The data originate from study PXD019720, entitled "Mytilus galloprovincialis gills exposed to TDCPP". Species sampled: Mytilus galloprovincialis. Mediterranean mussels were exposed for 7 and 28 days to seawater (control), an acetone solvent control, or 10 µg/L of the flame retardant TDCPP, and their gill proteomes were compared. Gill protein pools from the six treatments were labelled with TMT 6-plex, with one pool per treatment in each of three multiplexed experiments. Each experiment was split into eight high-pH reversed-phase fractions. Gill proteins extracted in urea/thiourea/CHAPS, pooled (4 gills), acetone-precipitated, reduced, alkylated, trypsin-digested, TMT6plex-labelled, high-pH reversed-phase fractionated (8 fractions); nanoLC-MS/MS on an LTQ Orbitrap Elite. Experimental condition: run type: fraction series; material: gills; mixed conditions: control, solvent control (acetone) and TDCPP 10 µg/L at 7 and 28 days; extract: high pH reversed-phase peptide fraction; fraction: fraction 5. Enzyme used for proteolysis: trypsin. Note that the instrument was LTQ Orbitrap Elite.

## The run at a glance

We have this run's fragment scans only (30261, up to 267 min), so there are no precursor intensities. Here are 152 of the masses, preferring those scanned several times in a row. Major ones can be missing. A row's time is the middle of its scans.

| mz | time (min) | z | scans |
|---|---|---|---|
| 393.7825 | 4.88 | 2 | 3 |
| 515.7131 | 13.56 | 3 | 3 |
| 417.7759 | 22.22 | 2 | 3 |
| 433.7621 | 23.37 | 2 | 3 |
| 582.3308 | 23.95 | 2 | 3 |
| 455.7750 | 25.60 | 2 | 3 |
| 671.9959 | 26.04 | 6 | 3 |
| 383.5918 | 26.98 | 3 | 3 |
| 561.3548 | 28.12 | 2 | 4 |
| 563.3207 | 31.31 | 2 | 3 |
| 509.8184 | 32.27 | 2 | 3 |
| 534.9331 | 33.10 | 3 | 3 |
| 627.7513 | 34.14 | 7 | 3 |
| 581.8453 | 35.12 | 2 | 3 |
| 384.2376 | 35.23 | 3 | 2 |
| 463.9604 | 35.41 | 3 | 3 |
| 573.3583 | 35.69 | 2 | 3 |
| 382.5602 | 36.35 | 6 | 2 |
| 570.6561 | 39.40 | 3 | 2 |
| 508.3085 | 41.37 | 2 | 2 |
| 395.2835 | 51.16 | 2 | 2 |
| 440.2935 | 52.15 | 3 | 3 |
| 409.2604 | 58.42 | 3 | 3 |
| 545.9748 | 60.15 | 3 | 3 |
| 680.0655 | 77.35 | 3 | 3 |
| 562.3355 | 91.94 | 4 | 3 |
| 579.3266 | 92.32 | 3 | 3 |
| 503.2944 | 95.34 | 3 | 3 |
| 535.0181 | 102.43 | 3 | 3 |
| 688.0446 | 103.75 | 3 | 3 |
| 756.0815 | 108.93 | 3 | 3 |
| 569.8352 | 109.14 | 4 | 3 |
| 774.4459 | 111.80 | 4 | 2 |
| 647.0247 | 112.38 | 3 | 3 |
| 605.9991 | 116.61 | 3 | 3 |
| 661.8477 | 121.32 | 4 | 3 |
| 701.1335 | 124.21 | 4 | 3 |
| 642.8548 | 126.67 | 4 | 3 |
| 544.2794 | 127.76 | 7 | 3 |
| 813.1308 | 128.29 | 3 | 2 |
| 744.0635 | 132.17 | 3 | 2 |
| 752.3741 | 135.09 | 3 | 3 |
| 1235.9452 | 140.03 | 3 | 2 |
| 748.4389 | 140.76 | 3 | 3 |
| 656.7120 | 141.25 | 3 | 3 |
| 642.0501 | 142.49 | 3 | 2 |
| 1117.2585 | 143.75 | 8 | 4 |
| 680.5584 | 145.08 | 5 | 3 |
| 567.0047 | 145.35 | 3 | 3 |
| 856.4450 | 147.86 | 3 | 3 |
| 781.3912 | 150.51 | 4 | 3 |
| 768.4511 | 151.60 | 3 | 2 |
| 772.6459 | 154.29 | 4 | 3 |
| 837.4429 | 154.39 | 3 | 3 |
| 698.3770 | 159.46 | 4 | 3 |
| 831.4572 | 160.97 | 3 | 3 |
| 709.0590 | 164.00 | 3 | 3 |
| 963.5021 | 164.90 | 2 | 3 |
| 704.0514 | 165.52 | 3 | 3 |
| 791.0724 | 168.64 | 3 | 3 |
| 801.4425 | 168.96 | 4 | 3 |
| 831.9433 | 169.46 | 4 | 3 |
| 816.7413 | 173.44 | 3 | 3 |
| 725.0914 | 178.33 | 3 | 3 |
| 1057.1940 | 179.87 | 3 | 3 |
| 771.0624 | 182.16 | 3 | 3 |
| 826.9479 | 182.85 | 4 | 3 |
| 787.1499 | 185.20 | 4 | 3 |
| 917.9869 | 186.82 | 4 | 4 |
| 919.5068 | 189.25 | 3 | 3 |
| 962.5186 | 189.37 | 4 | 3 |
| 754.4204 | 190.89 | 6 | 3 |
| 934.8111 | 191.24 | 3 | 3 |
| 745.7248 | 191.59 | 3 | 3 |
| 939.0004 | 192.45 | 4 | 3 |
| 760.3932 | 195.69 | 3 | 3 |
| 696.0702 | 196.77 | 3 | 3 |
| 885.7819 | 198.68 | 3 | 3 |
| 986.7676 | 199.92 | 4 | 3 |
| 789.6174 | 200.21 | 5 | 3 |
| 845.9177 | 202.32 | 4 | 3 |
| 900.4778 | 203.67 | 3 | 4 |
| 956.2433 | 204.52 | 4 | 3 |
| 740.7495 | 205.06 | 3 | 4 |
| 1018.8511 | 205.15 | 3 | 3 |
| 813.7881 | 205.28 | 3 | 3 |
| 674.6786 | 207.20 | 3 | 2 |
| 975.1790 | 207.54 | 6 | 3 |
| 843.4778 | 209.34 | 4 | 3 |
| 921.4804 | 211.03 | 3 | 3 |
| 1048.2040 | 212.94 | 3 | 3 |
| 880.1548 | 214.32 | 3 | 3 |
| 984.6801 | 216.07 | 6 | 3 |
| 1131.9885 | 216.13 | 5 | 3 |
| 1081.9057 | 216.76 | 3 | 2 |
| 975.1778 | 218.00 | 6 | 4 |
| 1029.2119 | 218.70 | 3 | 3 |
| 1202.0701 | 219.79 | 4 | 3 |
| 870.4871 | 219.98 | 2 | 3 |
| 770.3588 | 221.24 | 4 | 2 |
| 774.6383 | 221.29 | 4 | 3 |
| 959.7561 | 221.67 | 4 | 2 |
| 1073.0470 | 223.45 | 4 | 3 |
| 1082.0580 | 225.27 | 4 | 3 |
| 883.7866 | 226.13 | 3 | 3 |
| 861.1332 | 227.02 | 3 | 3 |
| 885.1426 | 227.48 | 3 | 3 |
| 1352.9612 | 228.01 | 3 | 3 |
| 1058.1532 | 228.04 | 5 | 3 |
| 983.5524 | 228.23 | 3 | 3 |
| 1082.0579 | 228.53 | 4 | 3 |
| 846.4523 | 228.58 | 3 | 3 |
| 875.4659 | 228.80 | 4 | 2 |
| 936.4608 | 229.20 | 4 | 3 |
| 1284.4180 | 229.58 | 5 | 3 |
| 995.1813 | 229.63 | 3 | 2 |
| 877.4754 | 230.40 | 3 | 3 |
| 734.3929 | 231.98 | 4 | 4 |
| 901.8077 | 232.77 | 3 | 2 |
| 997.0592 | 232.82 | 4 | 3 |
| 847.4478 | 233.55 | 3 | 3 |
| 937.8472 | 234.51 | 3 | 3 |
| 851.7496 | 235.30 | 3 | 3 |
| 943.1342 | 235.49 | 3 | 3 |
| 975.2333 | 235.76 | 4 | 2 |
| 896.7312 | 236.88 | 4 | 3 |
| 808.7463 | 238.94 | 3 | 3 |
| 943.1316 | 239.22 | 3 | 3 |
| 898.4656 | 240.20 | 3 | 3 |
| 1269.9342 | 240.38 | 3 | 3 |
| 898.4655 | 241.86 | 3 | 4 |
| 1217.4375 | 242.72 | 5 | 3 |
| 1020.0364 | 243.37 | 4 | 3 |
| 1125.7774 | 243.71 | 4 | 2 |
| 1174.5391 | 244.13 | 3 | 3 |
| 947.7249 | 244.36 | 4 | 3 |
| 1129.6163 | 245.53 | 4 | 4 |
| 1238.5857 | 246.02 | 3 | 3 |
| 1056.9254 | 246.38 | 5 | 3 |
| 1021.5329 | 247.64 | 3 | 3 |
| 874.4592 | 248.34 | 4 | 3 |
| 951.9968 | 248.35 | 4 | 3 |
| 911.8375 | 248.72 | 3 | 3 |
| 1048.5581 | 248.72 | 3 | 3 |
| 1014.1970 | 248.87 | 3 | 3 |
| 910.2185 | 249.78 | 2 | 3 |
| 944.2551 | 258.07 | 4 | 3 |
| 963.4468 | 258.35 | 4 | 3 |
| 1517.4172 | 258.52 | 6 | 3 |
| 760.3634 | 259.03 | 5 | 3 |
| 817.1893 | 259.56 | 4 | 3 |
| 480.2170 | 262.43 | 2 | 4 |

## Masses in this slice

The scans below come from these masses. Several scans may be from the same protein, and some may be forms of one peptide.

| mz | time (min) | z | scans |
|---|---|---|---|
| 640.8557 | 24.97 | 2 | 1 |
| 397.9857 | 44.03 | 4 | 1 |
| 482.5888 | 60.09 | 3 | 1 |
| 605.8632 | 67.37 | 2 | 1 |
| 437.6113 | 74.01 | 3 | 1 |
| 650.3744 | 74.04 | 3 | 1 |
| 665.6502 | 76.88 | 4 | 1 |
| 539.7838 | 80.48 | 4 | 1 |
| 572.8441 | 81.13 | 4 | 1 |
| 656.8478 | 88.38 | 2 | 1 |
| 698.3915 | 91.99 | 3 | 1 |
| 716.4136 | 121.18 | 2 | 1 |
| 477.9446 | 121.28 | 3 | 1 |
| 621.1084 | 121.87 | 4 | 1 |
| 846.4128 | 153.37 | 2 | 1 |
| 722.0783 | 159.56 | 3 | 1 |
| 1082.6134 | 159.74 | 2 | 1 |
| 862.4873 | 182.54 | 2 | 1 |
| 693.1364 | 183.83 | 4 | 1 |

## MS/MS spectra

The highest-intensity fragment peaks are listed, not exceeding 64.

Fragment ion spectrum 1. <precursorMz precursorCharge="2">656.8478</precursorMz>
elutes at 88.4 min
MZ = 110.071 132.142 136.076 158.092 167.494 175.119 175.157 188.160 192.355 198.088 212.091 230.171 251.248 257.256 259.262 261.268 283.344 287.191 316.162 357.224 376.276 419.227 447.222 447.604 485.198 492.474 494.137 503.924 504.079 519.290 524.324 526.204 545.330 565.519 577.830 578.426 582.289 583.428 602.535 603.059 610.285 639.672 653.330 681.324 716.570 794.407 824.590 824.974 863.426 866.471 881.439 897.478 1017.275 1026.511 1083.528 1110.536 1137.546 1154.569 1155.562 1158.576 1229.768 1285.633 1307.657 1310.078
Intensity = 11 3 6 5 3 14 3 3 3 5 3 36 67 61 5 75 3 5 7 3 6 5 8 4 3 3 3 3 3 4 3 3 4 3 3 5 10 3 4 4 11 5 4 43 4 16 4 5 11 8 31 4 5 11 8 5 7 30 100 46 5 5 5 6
Likeliest peptide: (tmt)-GC(cam)YAISVTGR
Confidence in the match: 0.99
Also possible: none found
Ion assignments: 136.08 -> imm. Y; 158.09 -> y1-17; 175.12 -> y1; 230.17 -> intact tag; 287.19 -> b1; 316.16 -> y3-17; 419.23 -> a2; 447.22 -> b2; 519.29 -> y5; 582.29 -> a3; 610.29 -> b3; 653.33 -> a4; 681.32 -> b4; 794.41 -> b5; 863.43 -> b6-18; 866.47 -> y8; 881.44 -> b6; 1026.51 -> y9

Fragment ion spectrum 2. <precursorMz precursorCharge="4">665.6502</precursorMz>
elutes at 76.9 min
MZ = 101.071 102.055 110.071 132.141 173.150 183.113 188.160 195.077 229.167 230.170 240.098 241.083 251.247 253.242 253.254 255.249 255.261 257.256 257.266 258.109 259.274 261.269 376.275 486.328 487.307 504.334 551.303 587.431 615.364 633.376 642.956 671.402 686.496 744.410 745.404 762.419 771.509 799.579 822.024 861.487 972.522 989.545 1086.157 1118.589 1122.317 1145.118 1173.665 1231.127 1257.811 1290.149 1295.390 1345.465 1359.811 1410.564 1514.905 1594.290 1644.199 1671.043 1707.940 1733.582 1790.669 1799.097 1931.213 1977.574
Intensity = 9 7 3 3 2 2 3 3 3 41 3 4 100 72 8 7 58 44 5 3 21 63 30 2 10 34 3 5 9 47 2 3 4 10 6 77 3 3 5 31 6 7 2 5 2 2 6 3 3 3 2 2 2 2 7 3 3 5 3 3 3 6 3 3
Likeliest peptide: (tmt)-K(tmt)VIK(tmt)QEQEQVEEQK(tmt)
Confidence in the match: 0.99
Also possible: none found
Ion assignments: 101.07 -> imm. Q; 102.06 -> imm. E; 230.17 -> intact tag; 376.28 -> y1; 487.31 -> y2-17; 504.33 -> y2; 587.43 -> b1; 615.36 -> y3-18; 633.38 -> y3; 642.96 -> b5^2; 686.50 -> b2; 744.41 -> y4-18; 762.42 -> y4; 771.51 -> b7^2; 799.58 -> b3; 861.49 -> y5; 972.52 -> y6-17; 989.55 -> y6; 1118.59 -> y7; 1671.04 -> b8; 1799.10 -> b9

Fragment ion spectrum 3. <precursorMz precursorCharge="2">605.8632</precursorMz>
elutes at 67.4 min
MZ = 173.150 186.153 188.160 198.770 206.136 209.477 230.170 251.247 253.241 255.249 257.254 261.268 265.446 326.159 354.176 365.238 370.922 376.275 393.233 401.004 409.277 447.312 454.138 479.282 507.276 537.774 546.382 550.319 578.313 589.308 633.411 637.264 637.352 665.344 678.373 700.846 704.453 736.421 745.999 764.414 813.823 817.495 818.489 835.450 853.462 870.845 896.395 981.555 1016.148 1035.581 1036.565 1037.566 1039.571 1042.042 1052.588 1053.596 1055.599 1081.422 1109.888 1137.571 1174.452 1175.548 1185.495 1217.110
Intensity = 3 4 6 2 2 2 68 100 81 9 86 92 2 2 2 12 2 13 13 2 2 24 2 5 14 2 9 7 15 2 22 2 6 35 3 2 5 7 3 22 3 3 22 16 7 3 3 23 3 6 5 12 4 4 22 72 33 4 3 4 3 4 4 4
Likeliest peptide: (tmt)-YNASVAK(tmt)
Confidence in the match: 0.99
Also possible: none found
Ion assignments: 230.17 -> intact tag; 365.24 -> a1; 376.28 -> y1; 393.23 -> b1; 447.31 -> y2; 479.28 -> a2; 507.28 -> b2; 546.38 -> y3; 550.32 -> a3; 578.31 -> b3; 633.41 -> y4; 637.35 -> a4; 665.34 -> b4; 704.45 -> y5; 736.42 -> a5; 764.41 -> b5; 818.49 -> y6; 835.45 -> b6

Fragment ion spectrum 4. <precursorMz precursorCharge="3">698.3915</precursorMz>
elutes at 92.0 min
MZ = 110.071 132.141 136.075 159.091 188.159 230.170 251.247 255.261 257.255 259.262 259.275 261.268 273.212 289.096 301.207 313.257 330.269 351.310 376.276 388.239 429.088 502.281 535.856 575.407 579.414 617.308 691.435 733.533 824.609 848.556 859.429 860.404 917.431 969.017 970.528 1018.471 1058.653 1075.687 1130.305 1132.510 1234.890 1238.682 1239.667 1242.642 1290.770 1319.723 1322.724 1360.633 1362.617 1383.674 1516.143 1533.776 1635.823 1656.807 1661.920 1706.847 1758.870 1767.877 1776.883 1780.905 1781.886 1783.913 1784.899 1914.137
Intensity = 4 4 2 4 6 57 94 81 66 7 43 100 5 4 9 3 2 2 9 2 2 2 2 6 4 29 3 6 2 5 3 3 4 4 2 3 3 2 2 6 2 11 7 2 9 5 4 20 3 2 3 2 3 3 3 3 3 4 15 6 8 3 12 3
Likeliest peptide: (tmt)-ASGGDWGGTNIDK(tmt)K(tmt)
Confidence in the match: 0.99
Also possible: none found
Ion assignments: 159.09 -> imm. W; 230.17 -> intact tag; 273.21 -> a1; 301.21 -> b1; 376.28 -> y1; 388.24 -> b2; 502.28 -> b4; 617.31 -> b5; 733.53 -> y2; 848.56 -> y3; 860.40 -> b7; 917.43 -> b8; 1018.47 -> b9; 1058.65 -> y5-17; 1075.69 -> y5; 1132.51 -> b10; 1290.77 -> y8; 1360.63 -> b12

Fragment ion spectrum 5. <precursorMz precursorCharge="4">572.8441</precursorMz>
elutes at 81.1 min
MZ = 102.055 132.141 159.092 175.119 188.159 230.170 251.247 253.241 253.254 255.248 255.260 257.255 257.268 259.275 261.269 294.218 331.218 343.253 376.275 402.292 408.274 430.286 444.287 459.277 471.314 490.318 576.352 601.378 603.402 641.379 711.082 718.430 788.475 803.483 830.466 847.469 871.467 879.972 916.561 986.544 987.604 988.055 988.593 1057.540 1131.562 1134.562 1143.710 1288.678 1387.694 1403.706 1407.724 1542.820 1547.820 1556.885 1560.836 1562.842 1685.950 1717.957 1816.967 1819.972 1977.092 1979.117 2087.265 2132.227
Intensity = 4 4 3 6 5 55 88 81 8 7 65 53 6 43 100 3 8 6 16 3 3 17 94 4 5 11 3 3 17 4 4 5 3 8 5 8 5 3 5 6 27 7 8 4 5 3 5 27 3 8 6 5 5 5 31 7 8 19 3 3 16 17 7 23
Likeliest peptide: (tmt)-K(tmt)VEQTQLREDLNK(tmt)
Confidence in the match: 0.90
Also possible: none found
Ion assignments: 102.06 -> imm. E; 230.17 -> intact tag; 294.22 -> b1^2; 376.28 -> y1; 408.27 -> b3^2; 490.32 -> y2; 603.40 -> y3; 718.43 -> y4; 847.47 -> y5; 986.54 -> y6-17; 1685.95 -> b10

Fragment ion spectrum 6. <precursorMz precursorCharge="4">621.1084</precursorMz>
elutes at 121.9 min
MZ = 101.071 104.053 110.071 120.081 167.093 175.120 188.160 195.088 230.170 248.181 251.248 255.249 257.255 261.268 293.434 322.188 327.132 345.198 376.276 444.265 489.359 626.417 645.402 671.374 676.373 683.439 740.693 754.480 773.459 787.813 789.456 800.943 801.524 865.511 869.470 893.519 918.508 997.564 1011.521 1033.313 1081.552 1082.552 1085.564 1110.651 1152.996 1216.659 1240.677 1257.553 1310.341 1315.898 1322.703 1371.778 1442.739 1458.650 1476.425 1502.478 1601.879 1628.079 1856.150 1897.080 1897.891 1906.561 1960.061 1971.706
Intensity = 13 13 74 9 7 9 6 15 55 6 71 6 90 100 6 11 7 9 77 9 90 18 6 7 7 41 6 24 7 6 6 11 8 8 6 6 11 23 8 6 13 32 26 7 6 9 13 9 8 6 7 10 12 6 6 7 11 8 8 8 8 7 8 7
Likeliest peptide: (tmt)-DVK(tmt)PDNMLIDQAGHLK(tmt)
Confidence in the match: 0.99
Also possible: none found
Ion assignments: 101.07 -> imm. Q; 104.05 -> imm. M; 110.07 -> imm. H; 230.17 -> intact tag; 327.13 -> PDN internal; 345.20 -> b1; 376.28 -> y1; 444.27 -> b2; 489.36 -> y2; 626.42 -> y3; 683.44 -> y4; 754.48 -> y5; 801.52 -> b3; 865.51 -> y6-17; 997.56 -> y7; 1110.65 -> y8; 1240.68 -> b7-18; 1371.78 -> b8

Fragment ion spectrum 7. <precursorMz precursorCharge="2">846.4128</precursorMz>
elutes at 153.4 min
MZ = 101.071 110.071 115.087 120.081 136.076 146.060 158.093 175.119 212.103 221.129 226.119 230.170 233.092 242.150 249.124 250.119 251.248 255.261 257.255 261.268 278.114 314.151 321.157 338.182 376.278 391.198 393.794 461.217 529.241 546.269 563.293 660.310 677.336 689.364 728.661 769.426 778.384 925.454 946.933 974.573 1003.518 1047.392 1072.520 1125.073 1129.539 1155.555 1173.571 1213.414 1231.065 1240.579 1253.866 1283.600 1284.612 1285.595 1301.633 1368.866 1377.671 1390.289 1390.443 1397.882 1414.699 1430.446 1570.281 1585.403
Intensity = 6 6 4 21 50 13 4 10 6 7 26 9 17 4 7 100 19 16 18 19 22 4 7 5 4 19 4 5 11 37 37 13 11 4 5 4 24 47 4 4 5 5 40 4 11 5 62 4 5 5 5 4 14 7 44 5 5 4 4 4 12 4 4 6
Likeliest peptide: NYLQTFFTNPQYR
Confidence in the match: 0.99
Also possible: none found
Ion assignments: 101.07 -> imm. Q; 120.08 -> imm. F; 136.08 -> imm. Y; 158.09 -> y1-17; 175.12 -> y1; 212.10 -> NP internal; 221.13 -> TF-28 internal; 226.12 -> PQ internal; 242.15 -> LQ internal; 249.12 -> TF internal; 250.12 -> a2; 278.11 -> b2; 321.16 -> y2-17; 338.18 -> y2; 391.20 -> b3; 546.27 -> y4-17; 563.29 -> y4; 660.31 -> y5-17; 677.34 -> y5; 778.38 -> y6; 925.45 -> y7; 1072.52 -> y8; 1129.54 -> b9; 1155.56 -> y9-18; 1173.57 -> y9; 1284.61 -> y10-17; 1301.63 -> y10; 1414.70 -> y11

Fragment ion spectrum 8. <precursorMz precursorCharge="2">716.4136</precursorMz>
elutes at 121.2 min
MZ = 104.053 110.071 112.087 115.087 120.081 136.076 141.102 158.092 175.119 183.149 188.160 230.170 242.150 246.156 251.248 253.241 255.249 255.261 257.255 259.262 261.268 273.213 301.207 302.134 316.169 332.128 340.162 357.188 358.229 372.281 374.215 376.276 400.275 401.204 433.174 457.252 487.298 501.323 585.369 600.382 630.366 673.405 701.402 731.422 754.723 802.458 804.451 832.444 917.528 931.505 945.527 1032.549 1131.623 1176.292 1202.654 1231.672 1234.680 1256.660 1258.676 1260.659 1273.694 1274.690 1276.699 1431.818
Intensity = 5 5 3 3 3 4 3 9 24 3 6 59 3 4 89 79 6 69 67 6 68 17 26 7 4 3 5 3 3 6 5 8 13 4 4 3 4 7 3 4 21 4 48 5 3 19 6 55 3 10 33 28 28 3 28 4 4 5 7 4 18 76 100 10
Likeliest peptide: (tmt)-AVTEAMLIQAR
Confidence in the match: 0.99
Also possible: none found
Ion assignments: 104.05 -> imm. M; 112.09 -> imm. R-17; 158.09 -> y1-17; 175.12 -> y1; 230.17 -> intact tag; 246.16 -> y2; 273.21 -> a1; 301.21 -> b1; 302.13 -> TEA internal; 316.17 -> AML internal; 332.13 -> EAM internal; 357.19 -> y3-17; 372.28 -> a2; 374.22 -> y3; 400.28 -> b2; 401.20 -> VTEA internal; 433.17 -> TEAM internal; 457.25 -> y8-18^2; 487.30 -> y4; 501.32 -> b3; 600.38 -> y5; 630.37 -> b4; 673.41 -> a5; 701.40 -> b5; 731.42 -> y6; 802.46 -> y7; 804.45 -> a6; 832.44 -> b6; 917.53 -> a7; 931.51 -> y8; 945.53 -> b7; 1032.55 -> y9; 1131.62 -> y10; 1431.82 -> prec

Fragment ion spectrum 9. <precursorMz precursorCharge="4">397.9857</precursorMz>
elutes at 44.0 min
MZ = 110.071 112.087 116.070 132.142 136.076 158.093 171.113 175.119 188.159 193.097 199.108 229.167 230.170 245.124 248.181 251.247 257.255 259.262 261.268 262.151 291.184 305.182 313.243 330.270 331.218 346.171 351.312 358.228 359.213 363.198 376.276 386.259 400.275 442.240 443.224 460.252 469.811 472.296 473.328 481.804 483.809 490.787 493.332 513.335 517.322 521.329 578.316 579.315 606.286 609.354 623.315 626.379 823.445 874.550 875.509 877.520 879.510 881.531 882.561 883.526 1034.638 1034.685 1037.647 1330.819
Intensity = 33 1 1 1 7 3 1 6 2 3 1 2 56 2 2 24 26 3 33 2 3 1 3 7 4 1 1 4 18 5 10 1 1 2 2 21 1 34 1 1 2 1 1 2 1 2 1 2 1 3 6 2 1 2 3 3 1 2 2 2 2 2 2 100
Likeliest peptide: (tmt)-ELHK(tmt)YPTSR
Confidence in the match: 0.99
Also possible: none found
Ion assignments: 110.07 -> imm. H; 112.09 -> imm. R-17; 136.08 -> imm. Y; 158.09 -> y1-17; 175.12 -> y1; 230.17 -> intact tag; 245.12 -> y2-17; 262.15 -> y2; 305.18 -> b3^2; 331.22 -> a1; 346.17 -> y3-17; 359.21 -> b1; 363.20 -> y3; 442.24 -> y4-18; 443.22 -> y4-17; 460.25 -> y4; 472.30 -> b2; 483.81 -> b4^2; 490.79 -> y6^2; 606.29 -> y5-17; 609.35 -> b3; 623.32 -> y5

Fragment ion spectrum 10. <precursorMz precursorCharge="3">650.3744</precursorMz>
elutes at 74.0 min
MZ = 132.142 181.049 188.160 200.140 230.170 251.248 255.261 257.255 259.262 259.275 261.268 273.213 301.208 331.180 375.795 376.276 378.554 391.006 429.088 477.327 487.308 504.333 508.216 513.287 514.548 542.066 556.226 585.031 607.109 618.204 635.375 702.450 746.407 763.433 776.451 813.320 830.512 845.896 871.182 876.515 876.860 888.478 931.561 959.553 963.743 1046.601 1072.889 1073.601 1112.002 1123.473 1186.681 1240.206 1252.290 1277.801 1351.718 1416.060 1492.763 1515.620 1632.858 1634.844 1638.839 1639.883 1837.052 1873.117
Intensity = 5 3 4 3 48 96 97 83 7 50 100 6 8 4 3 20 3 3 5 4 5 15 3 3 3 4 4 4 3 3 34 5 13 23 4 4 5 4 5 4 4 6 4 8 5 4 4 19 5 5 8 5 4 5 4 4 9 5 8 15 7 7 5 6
Likeliest peptide: (tmt)-K(tmt)DQENIQMQK(tmt)
Confidence in the match: 0.99
Also possible: none found
Ion assignments: 230.17 -> intact tag; 376.28 -> y1; 487.31 -> y2-17; 504.33 -> y2; 635.38 -> y3; 702.45 -> b2; 746.41 -> y4-17; 763.43 -> y4; 830.51 -> b3; 876.52 -> y5; 931.56 -> a4; 959.55 -> b4; 1073.60 -> b5; 1186.68 -> b6

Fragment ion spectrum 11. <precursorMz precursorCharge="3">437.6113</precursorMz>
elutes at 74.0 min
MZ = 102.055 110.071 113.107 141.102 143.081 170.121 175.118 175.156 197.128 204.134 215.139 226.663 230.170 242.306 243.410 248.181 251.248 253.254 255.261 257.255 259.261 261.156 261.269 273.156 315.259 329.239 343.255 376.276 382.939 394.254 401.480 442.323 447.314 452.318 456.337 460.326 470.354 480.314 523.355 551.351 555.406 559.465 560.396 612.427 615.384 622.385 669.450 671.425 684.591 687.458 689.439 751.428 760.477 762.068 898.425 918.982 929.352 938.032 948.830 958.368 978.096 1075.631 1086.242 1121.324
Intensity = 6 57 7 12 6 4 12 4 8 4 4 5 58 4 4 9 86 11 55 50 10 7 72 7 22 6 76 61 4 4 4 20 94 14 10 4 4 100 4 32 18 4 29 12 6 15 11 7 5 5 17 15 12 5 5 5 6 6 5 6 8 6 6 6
Likeliest peptide: (tmt)-LHAAELAK(tmt)
Confidence in the match: 0.99
Also possible: none found
Ion assignments: 102.06 -> imm. E; 110.07 -> imm. H; 143.08 -> AA internal; 230.17 -> intact tag; 315.26 -> a1; 343.26 -> b1; 376.28 -> y1; 447.31 -> y2; 452.32 -> a2; 480.31 -> b2; 523.36 -> a3; 551.35 -> b3; 560.40 -> y3; 622.39 -> b4; 671.43 -> y4-18; 689.44 -> y4; 751.43 -> b5; 760.48 -> y5

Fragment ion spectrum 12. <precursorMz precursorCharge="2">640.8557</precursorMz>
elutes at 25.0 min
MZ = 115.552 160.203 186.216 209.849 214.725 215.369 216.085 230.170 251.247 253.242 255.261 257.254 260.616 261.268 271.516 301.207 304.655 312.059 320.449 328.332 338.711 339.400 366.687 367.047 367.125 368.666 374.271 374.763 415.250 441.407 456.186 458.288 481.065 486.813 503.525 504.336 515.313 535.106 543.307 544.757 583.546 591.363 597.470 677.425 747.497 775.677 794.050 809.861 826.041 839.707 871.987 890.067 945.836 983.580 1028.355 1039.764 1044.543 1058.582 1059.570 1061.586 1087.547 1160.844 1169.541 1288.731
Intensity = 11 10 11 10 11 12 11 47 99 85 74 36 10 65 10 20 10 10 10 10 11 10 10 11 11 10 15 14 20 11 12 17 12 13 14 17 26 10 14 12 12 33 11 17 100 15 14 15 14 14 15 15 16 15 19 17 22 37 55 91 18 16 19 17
Likeliest peptide: (tmt)-ANQM(ox)SQK(tmt)
Confidence in the match: 0.90
Also possible: none found
Ion assignments: 230.17 -> intact tag; 301.21 -> b1; 415.25 -> b2; 504.34 -> y2; 515.31 -> a3; 543.31 -> b3; 591.36 -> y3

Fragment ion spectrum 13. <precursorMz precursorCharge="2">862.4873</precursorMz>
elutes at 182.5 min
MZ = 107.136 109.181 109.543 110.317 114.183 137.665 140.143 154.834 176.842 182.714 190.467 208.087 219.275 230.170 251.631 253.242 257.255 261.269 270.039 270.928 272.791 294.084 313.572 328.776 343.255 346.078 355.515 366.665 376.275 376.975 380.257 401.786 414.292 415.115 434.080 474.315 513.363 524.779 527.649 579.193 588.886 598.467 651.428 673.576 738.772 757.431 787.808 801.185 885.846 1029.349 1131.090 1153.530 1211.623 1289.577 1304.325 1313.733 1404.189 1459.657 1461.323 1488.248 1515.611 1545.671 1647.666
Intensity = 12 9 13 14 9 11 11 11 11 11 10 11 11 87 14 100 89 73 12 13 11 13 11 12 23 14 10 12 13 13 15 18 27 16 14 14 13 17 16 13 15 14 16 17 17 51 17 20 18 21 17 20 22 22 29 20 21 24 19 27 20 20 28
Likeliest peptide: (tmt)-LAVEDWLYEK(tmt)
Confidence in the match: 0.50
Also possible: something unlisted, probability 0.50
Ion assignments: 230.17 -> intact tag; 343.26 -> b1; 376.28 -> y1; 414.29 -> b2; 513.36 -> b3; 757.43 -> b5; 1211.62 -> y7

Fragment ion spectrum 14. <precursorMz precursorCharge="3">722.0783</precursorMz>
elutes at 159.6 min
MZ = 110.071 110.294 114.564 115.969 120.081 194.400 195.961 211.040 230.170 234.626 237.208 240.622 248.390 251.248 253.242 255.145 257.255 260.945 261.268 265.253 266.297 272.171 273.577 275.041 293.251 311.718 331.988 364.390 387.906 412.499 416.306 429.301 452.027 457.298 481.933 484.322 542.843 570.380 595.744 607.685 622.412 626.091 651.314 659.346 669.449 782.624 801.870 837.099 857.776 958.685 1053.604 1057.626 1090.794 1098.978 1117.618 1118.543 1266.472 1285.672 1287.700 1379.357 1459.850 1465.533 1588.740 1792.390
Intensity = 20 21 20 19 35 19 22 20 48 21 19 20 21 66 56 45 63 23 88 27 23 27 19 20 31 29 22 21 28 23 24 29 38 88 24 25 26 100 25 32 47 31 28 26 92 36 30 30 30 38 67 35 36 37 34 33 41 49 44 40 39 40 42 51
Likeliest peptide: (tmt)-NLIVPTEDPSGQSIVLPR
Confidence in the match: 0.90
Also possible: none found
Ion assignments: 230.17 -> intact tag; 255.15 -> y2-17; 272.17 -> y2; 429.30 -> a2; 457.30 -> b2; 484.32 -> y4; 570.38 -> b3; 669.45 -> b4; 1053.60 -> y10

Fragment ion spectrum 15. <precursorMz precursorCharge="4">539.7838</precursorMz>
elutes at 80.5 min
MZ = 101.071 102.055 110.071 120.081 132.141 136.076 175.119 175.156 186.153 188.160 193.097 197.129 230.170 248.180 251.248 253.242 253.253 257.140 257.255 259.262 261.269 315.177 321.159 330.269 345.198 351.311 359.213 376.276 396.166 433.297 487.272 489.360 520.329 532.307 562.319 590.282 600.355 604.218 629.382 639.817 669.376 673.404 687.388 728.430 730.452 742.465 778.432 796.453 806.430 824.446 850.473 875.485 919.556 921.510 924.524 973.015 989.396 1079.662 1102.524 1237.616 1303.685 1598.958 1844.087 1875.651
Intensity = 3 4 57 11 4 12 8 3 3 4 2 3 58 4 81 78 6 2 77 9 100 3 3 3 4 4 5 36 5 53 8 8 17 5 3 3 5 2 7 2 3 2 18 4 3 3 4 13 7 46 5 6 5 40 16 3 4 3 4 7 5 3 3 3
Likeliest peptide: (tmt)-EQLSHHFEIGNDSGK(tmt)
Confidence in the match: 0.99
Also possible: none found
Ion assignments: 101.07 -> imm. Q; 102.06 -> imm. E; 110.07 -> imm. H; 120.08 -> imm. F; 230.17 -> intact tag; 359.21 -> b1; 376.28 -> y1; 433.30 -> y2; 487.27 -> b2; 520.33 -> y3; 600.36 -> b3; 669.38 -> b4-18; 687.39 -> b4; 796.45 -> a5; 824.45 -> b5; 1237.62 -> b8

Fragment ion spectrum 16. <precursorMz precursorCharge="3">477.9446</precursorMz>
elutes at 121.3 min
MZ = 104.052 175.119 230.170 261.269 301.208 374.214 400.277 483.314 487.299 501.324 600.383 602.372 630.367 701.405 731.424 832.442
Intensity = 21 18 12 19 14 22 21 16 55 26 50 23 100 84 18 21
The same neutral mass as scan 8, at another charge and at about the same time. The peaks in common include scan 8's b4, b5, b6, y1, y3, y4, y5 and y6.
Likeliest peptide: (tmt)-AVTEAMLIQAR
Confidence in the match: 0.99
Also possible: none found
Ion assignments: 104.05 -> imm. M; 175.12 -> y1; 230.17 -> intact tag; 301.21 -> b1; 374.21 -> y3; 400.28 -> b2; 483.31 -> b3-18; 487.30 -> y4; 501.32 -> b3; 600.38 -> y5; 602.37 -> a4; 630.37 -> b4; 701.41 -> b5; 731.42 -> y6; 832.44 -> b6

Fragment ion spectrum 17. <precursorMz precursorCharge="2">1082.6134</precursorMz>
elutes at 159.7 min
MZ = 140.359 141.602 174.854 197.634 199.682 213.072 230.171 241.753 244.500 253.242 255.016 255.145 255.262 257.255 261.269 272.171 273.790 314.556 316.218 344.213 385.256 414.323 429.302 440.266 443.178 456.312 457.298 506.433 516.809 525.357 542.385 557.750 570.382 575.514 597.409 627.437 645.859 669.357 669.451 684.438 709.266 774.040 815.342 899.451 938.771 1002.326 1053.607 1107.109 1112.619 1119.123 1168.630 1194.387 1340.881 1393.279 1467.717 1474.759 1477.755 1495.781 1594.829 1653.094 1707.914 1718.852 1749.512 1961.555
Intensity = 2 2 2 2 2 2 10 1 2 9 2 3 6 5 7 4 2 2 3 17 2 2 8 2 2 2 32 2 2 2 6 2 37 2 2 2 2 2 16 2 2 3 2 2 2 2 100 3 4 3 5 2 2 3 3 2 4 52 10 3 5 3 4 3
The same neutral mass as scan 14, at another charge and at about the same time. Recurring here: scan 14's b2, b3, b4, y2 and y10.
Likeliest peptide: (tmt)-NLIVPTEDPSGQSIVLPR
Confidence in the match: 0.99
Also possible: none found
Ion assignments: 230.17 -> intact tag; 255.15 -> y2-17; 272.17 -> y2; 316.22 -> a1; 344.21 -> b1; 385.26 -> y3; 429.30 -> a2; 440.27 -> b2-17; 443.18 -> PTED internal; 457.30 -> b2; 542.39 -> a3; 570.38 -> b3; 597.41 -> y5; 669.45 -> b4; 684.44 -> y6; 1053.61 -> y10; 1168.63 -> y11; 1477.76 -> y14-18; 1495.78 -> y14

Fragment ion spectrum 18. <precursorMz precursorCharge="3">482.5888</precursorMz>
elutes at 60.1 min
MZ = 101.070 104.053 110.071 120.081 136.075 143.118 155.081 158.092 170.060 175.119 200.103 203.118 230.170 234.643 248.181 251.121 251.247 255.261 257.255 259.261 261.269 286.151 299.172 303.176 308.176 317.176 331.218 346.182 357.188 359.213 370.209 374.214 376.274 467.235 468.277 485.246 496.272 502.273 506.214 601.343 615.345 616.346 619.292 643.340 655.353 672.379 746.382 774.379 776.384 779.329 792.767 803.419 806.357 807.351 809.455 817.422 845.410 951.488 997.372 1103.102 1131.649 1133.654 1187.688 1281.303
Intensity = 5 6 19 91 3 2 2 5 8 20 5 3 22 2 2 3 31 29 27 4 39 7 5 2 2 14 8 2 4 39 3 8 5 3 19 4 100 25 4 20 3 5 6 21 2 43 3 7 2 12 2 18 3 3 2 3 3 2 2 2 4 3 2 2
Likeliest peptide: (tmt)-EHFMAVQAQR
Confidence in the match: 0.99
Also possible: none found
Ion assignments: 101.07 -> imm. Q; 104.05 -> imm. M; 110.07 -> imm. H; 120.08 -> imm. F; 158.09 -> y1-17; 175.12 -> y1; 200.10 -> QA internal; 230.17 -> intact tag; 286.15 -> y2-17; 299.17 -> AVQ internal; 303.18 -> y2; 331.22 -> a1; 357.19 -> y3-17; 359.21 -> b1; 370.21 -> AVQA internal; 374.21 -> y3; 467.24 -> y8-17^2; 468.28 -> a2; 485.25 -> y4-17; 496.27 -> b2; 502.27 -> y4; 601.34 -> y5; 615.35 -> a3; 643.34 -> b3; 655.35 -> y6-17; 672.38 -> y6; 746.38 -> a4; 774.38 -> b4; 803.42 -> y7; 817.42 -> a5; 845.41 -> b5

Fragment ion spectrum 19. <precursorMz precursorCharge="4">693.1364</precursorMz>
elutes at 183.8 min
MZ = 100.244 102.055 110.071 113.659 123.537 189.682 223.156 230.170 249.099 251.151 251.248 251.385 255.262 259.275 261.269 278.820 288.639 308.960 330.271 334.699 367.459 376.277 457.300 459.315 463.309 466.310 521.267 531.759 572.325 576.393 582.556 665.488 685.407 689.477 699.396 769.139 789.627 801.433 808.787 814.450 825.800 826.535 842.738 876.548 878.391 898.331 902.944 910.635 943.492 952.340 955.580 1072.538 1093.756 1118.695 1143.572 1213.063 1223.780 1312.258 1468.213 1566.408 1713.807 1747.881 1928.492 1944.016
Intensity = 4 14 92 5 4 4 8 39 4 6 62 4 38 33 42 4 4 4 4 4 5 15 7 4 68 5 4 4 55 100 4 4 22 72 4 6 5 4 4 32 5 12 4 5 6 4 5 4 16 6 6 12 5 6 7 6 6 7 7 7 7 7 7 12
Likeliest peptide: (tmt)-LNDLEEEAK(tmt)ENAEHLLSK(tmt)
Confidence in the match: 0.99
Also possible: none found
Ion assignments: 102.06 -> imm. E; 110.07 -> imm. H; 223.16 -> y2-18^2; 230.17 -> intact tag; 251.15 -> HL internal; 376.28 -> y1; 457.30 -> b2; 463.31 -> y2; 572.33 -> b3; 576.39 -> y3; 685.41 -> b4; 689.48 -> y4; 814.45 -> b5; 826.54 -> y5; 943.49 -> b6; 955.58 -> y6; 1072.54 -> b7; 1143.57 -> b8; 1944.02 -> b13

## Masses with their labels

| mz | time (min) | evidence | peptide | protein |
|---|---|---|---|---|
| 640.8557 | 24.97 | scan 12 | (tmt)-ANQM(ox)SQK(tmt) | Cilia- and flagella-associated protein 45 (A0A8B6EZW6) |
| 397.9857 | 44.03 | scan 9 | (tmt)-ELHK(tmt)YPTSR | Uncharacterized protein (A0A8B6C9C6) |
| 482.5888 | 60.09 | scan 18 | (tmt)-EHFMAVQAQR | Cilia- and flagella-associated protein 45 (A0A8B6EZW6) |
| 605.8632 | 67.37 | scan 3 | (tmt)-YNASVAK(tmt) | Calpain, invertebrate (A0A8B6BV54) |
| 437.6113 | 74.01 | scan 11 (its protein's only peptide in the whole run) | (tmt)-LHAAELAK(tmt) | Zinc finger protein DZIP1 (A0A8B6BPY5) (rests on one peptide) |
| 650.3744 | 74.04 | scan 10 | (tmt)-K(tmt)DQENIQMQK(tmt) | Cilia- and flagella-associated protein 45 (A0A8B6EZW6) |
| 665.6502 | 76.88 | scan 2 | (tmt)-K(tmt)VIK(tmt)QEQEQVEEQK(tmt) | Cilia- and flagella-associated protein 45 (A0A8B6EZW6) |
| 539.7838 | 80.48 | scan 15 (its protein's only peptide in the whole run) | (tmt)-EQLSHHFEIGNDSGK(tmt) | Uncharacterized protein (A0A8B6H5N1) (rests on one peptide) |
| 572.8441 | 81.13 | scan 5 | (tmt)-K(tmt)VEQTQLREDLNK(tmt) | Cilia- and flagella-associated protein 45 (A0A8B6EZW6) |
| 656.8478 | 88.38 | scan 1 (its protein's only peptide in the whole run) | (tmt)-GC(cam)YAISVTGR | Transcription elongation factor SPT4 (A0A8B6H142) (rests on one peptide) |
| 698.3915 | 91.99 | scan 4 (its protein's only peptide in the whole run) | (tmt)-ASGGDWGGTNIDK(tmt)K(tmt) | Uncharacterized protein (A0A8B6BUC6) (rests on one peptide) |
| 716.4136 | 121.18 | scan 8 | (tmt)-AVTEAMLIQAR | Cilia- and flagella-associated protein 45 (A0A8B6EZW6) |
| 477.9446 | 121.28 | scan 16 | (tmt)-AVTEAMLIQAR | Cilia- and flagella-associated protein 45 (A0A8B6EZW6) |
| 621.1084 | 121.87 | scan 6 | (tmt)-DVK(tmt)PDNMLIDQAGHLK(tmt) | non-specific serine/threonine protein kinase (A0A8B6GUF9) |
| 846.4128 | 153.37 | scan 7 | NYLQTFFTNPQYR | Calpain, invertebrate (A0A8B6BV54) |
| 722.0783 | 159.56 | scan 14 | (tmt)-NLIVPTEDPSGQSIVLPR | Cilia- and flagella-associated protein 45 (A0A8B6EZW6) |
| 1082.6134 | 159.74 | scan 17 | (tmt)-NLIVPTEDPSGQSIVLPR | Cilia- and flagella-associated protein 45 (A0A8B6EZW6) |
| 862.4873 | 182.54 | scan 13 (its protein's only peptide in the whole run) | (tmt)-LAVEDWLYEK(tmt) (uncertain) | Protein phosphatase 1 regulatory subunit 14B (A0A8B6E4L4), if the peptide is right (rests on one peptide) |
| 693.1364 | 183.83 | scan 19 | (tmt)-LNDLEEEAK(tmt)ENAEHLLSK(tmt) | Cilia- and flagella-associated protein 45 (A0A8B6EZW6) |

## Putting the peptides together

- Scans 2, 5, 8, 10, 12, 14, 16, 17, 18 and 19: 8 peptides of Cilia- and flagella-associated protein 45 (MGAL_10B036346, A0A8B6EZW6). These scans cover residues 99-116, 172-189, 289-298, 315-327, 336-349 and 424-451 of its 560 residues.
- Scans 3 and 7: 2 peptides of Calpain, invertebrate (MGAL_10B085742, A0A8B6BV54). These scans cover residues 283-295 and 355-361 of its 410 residues.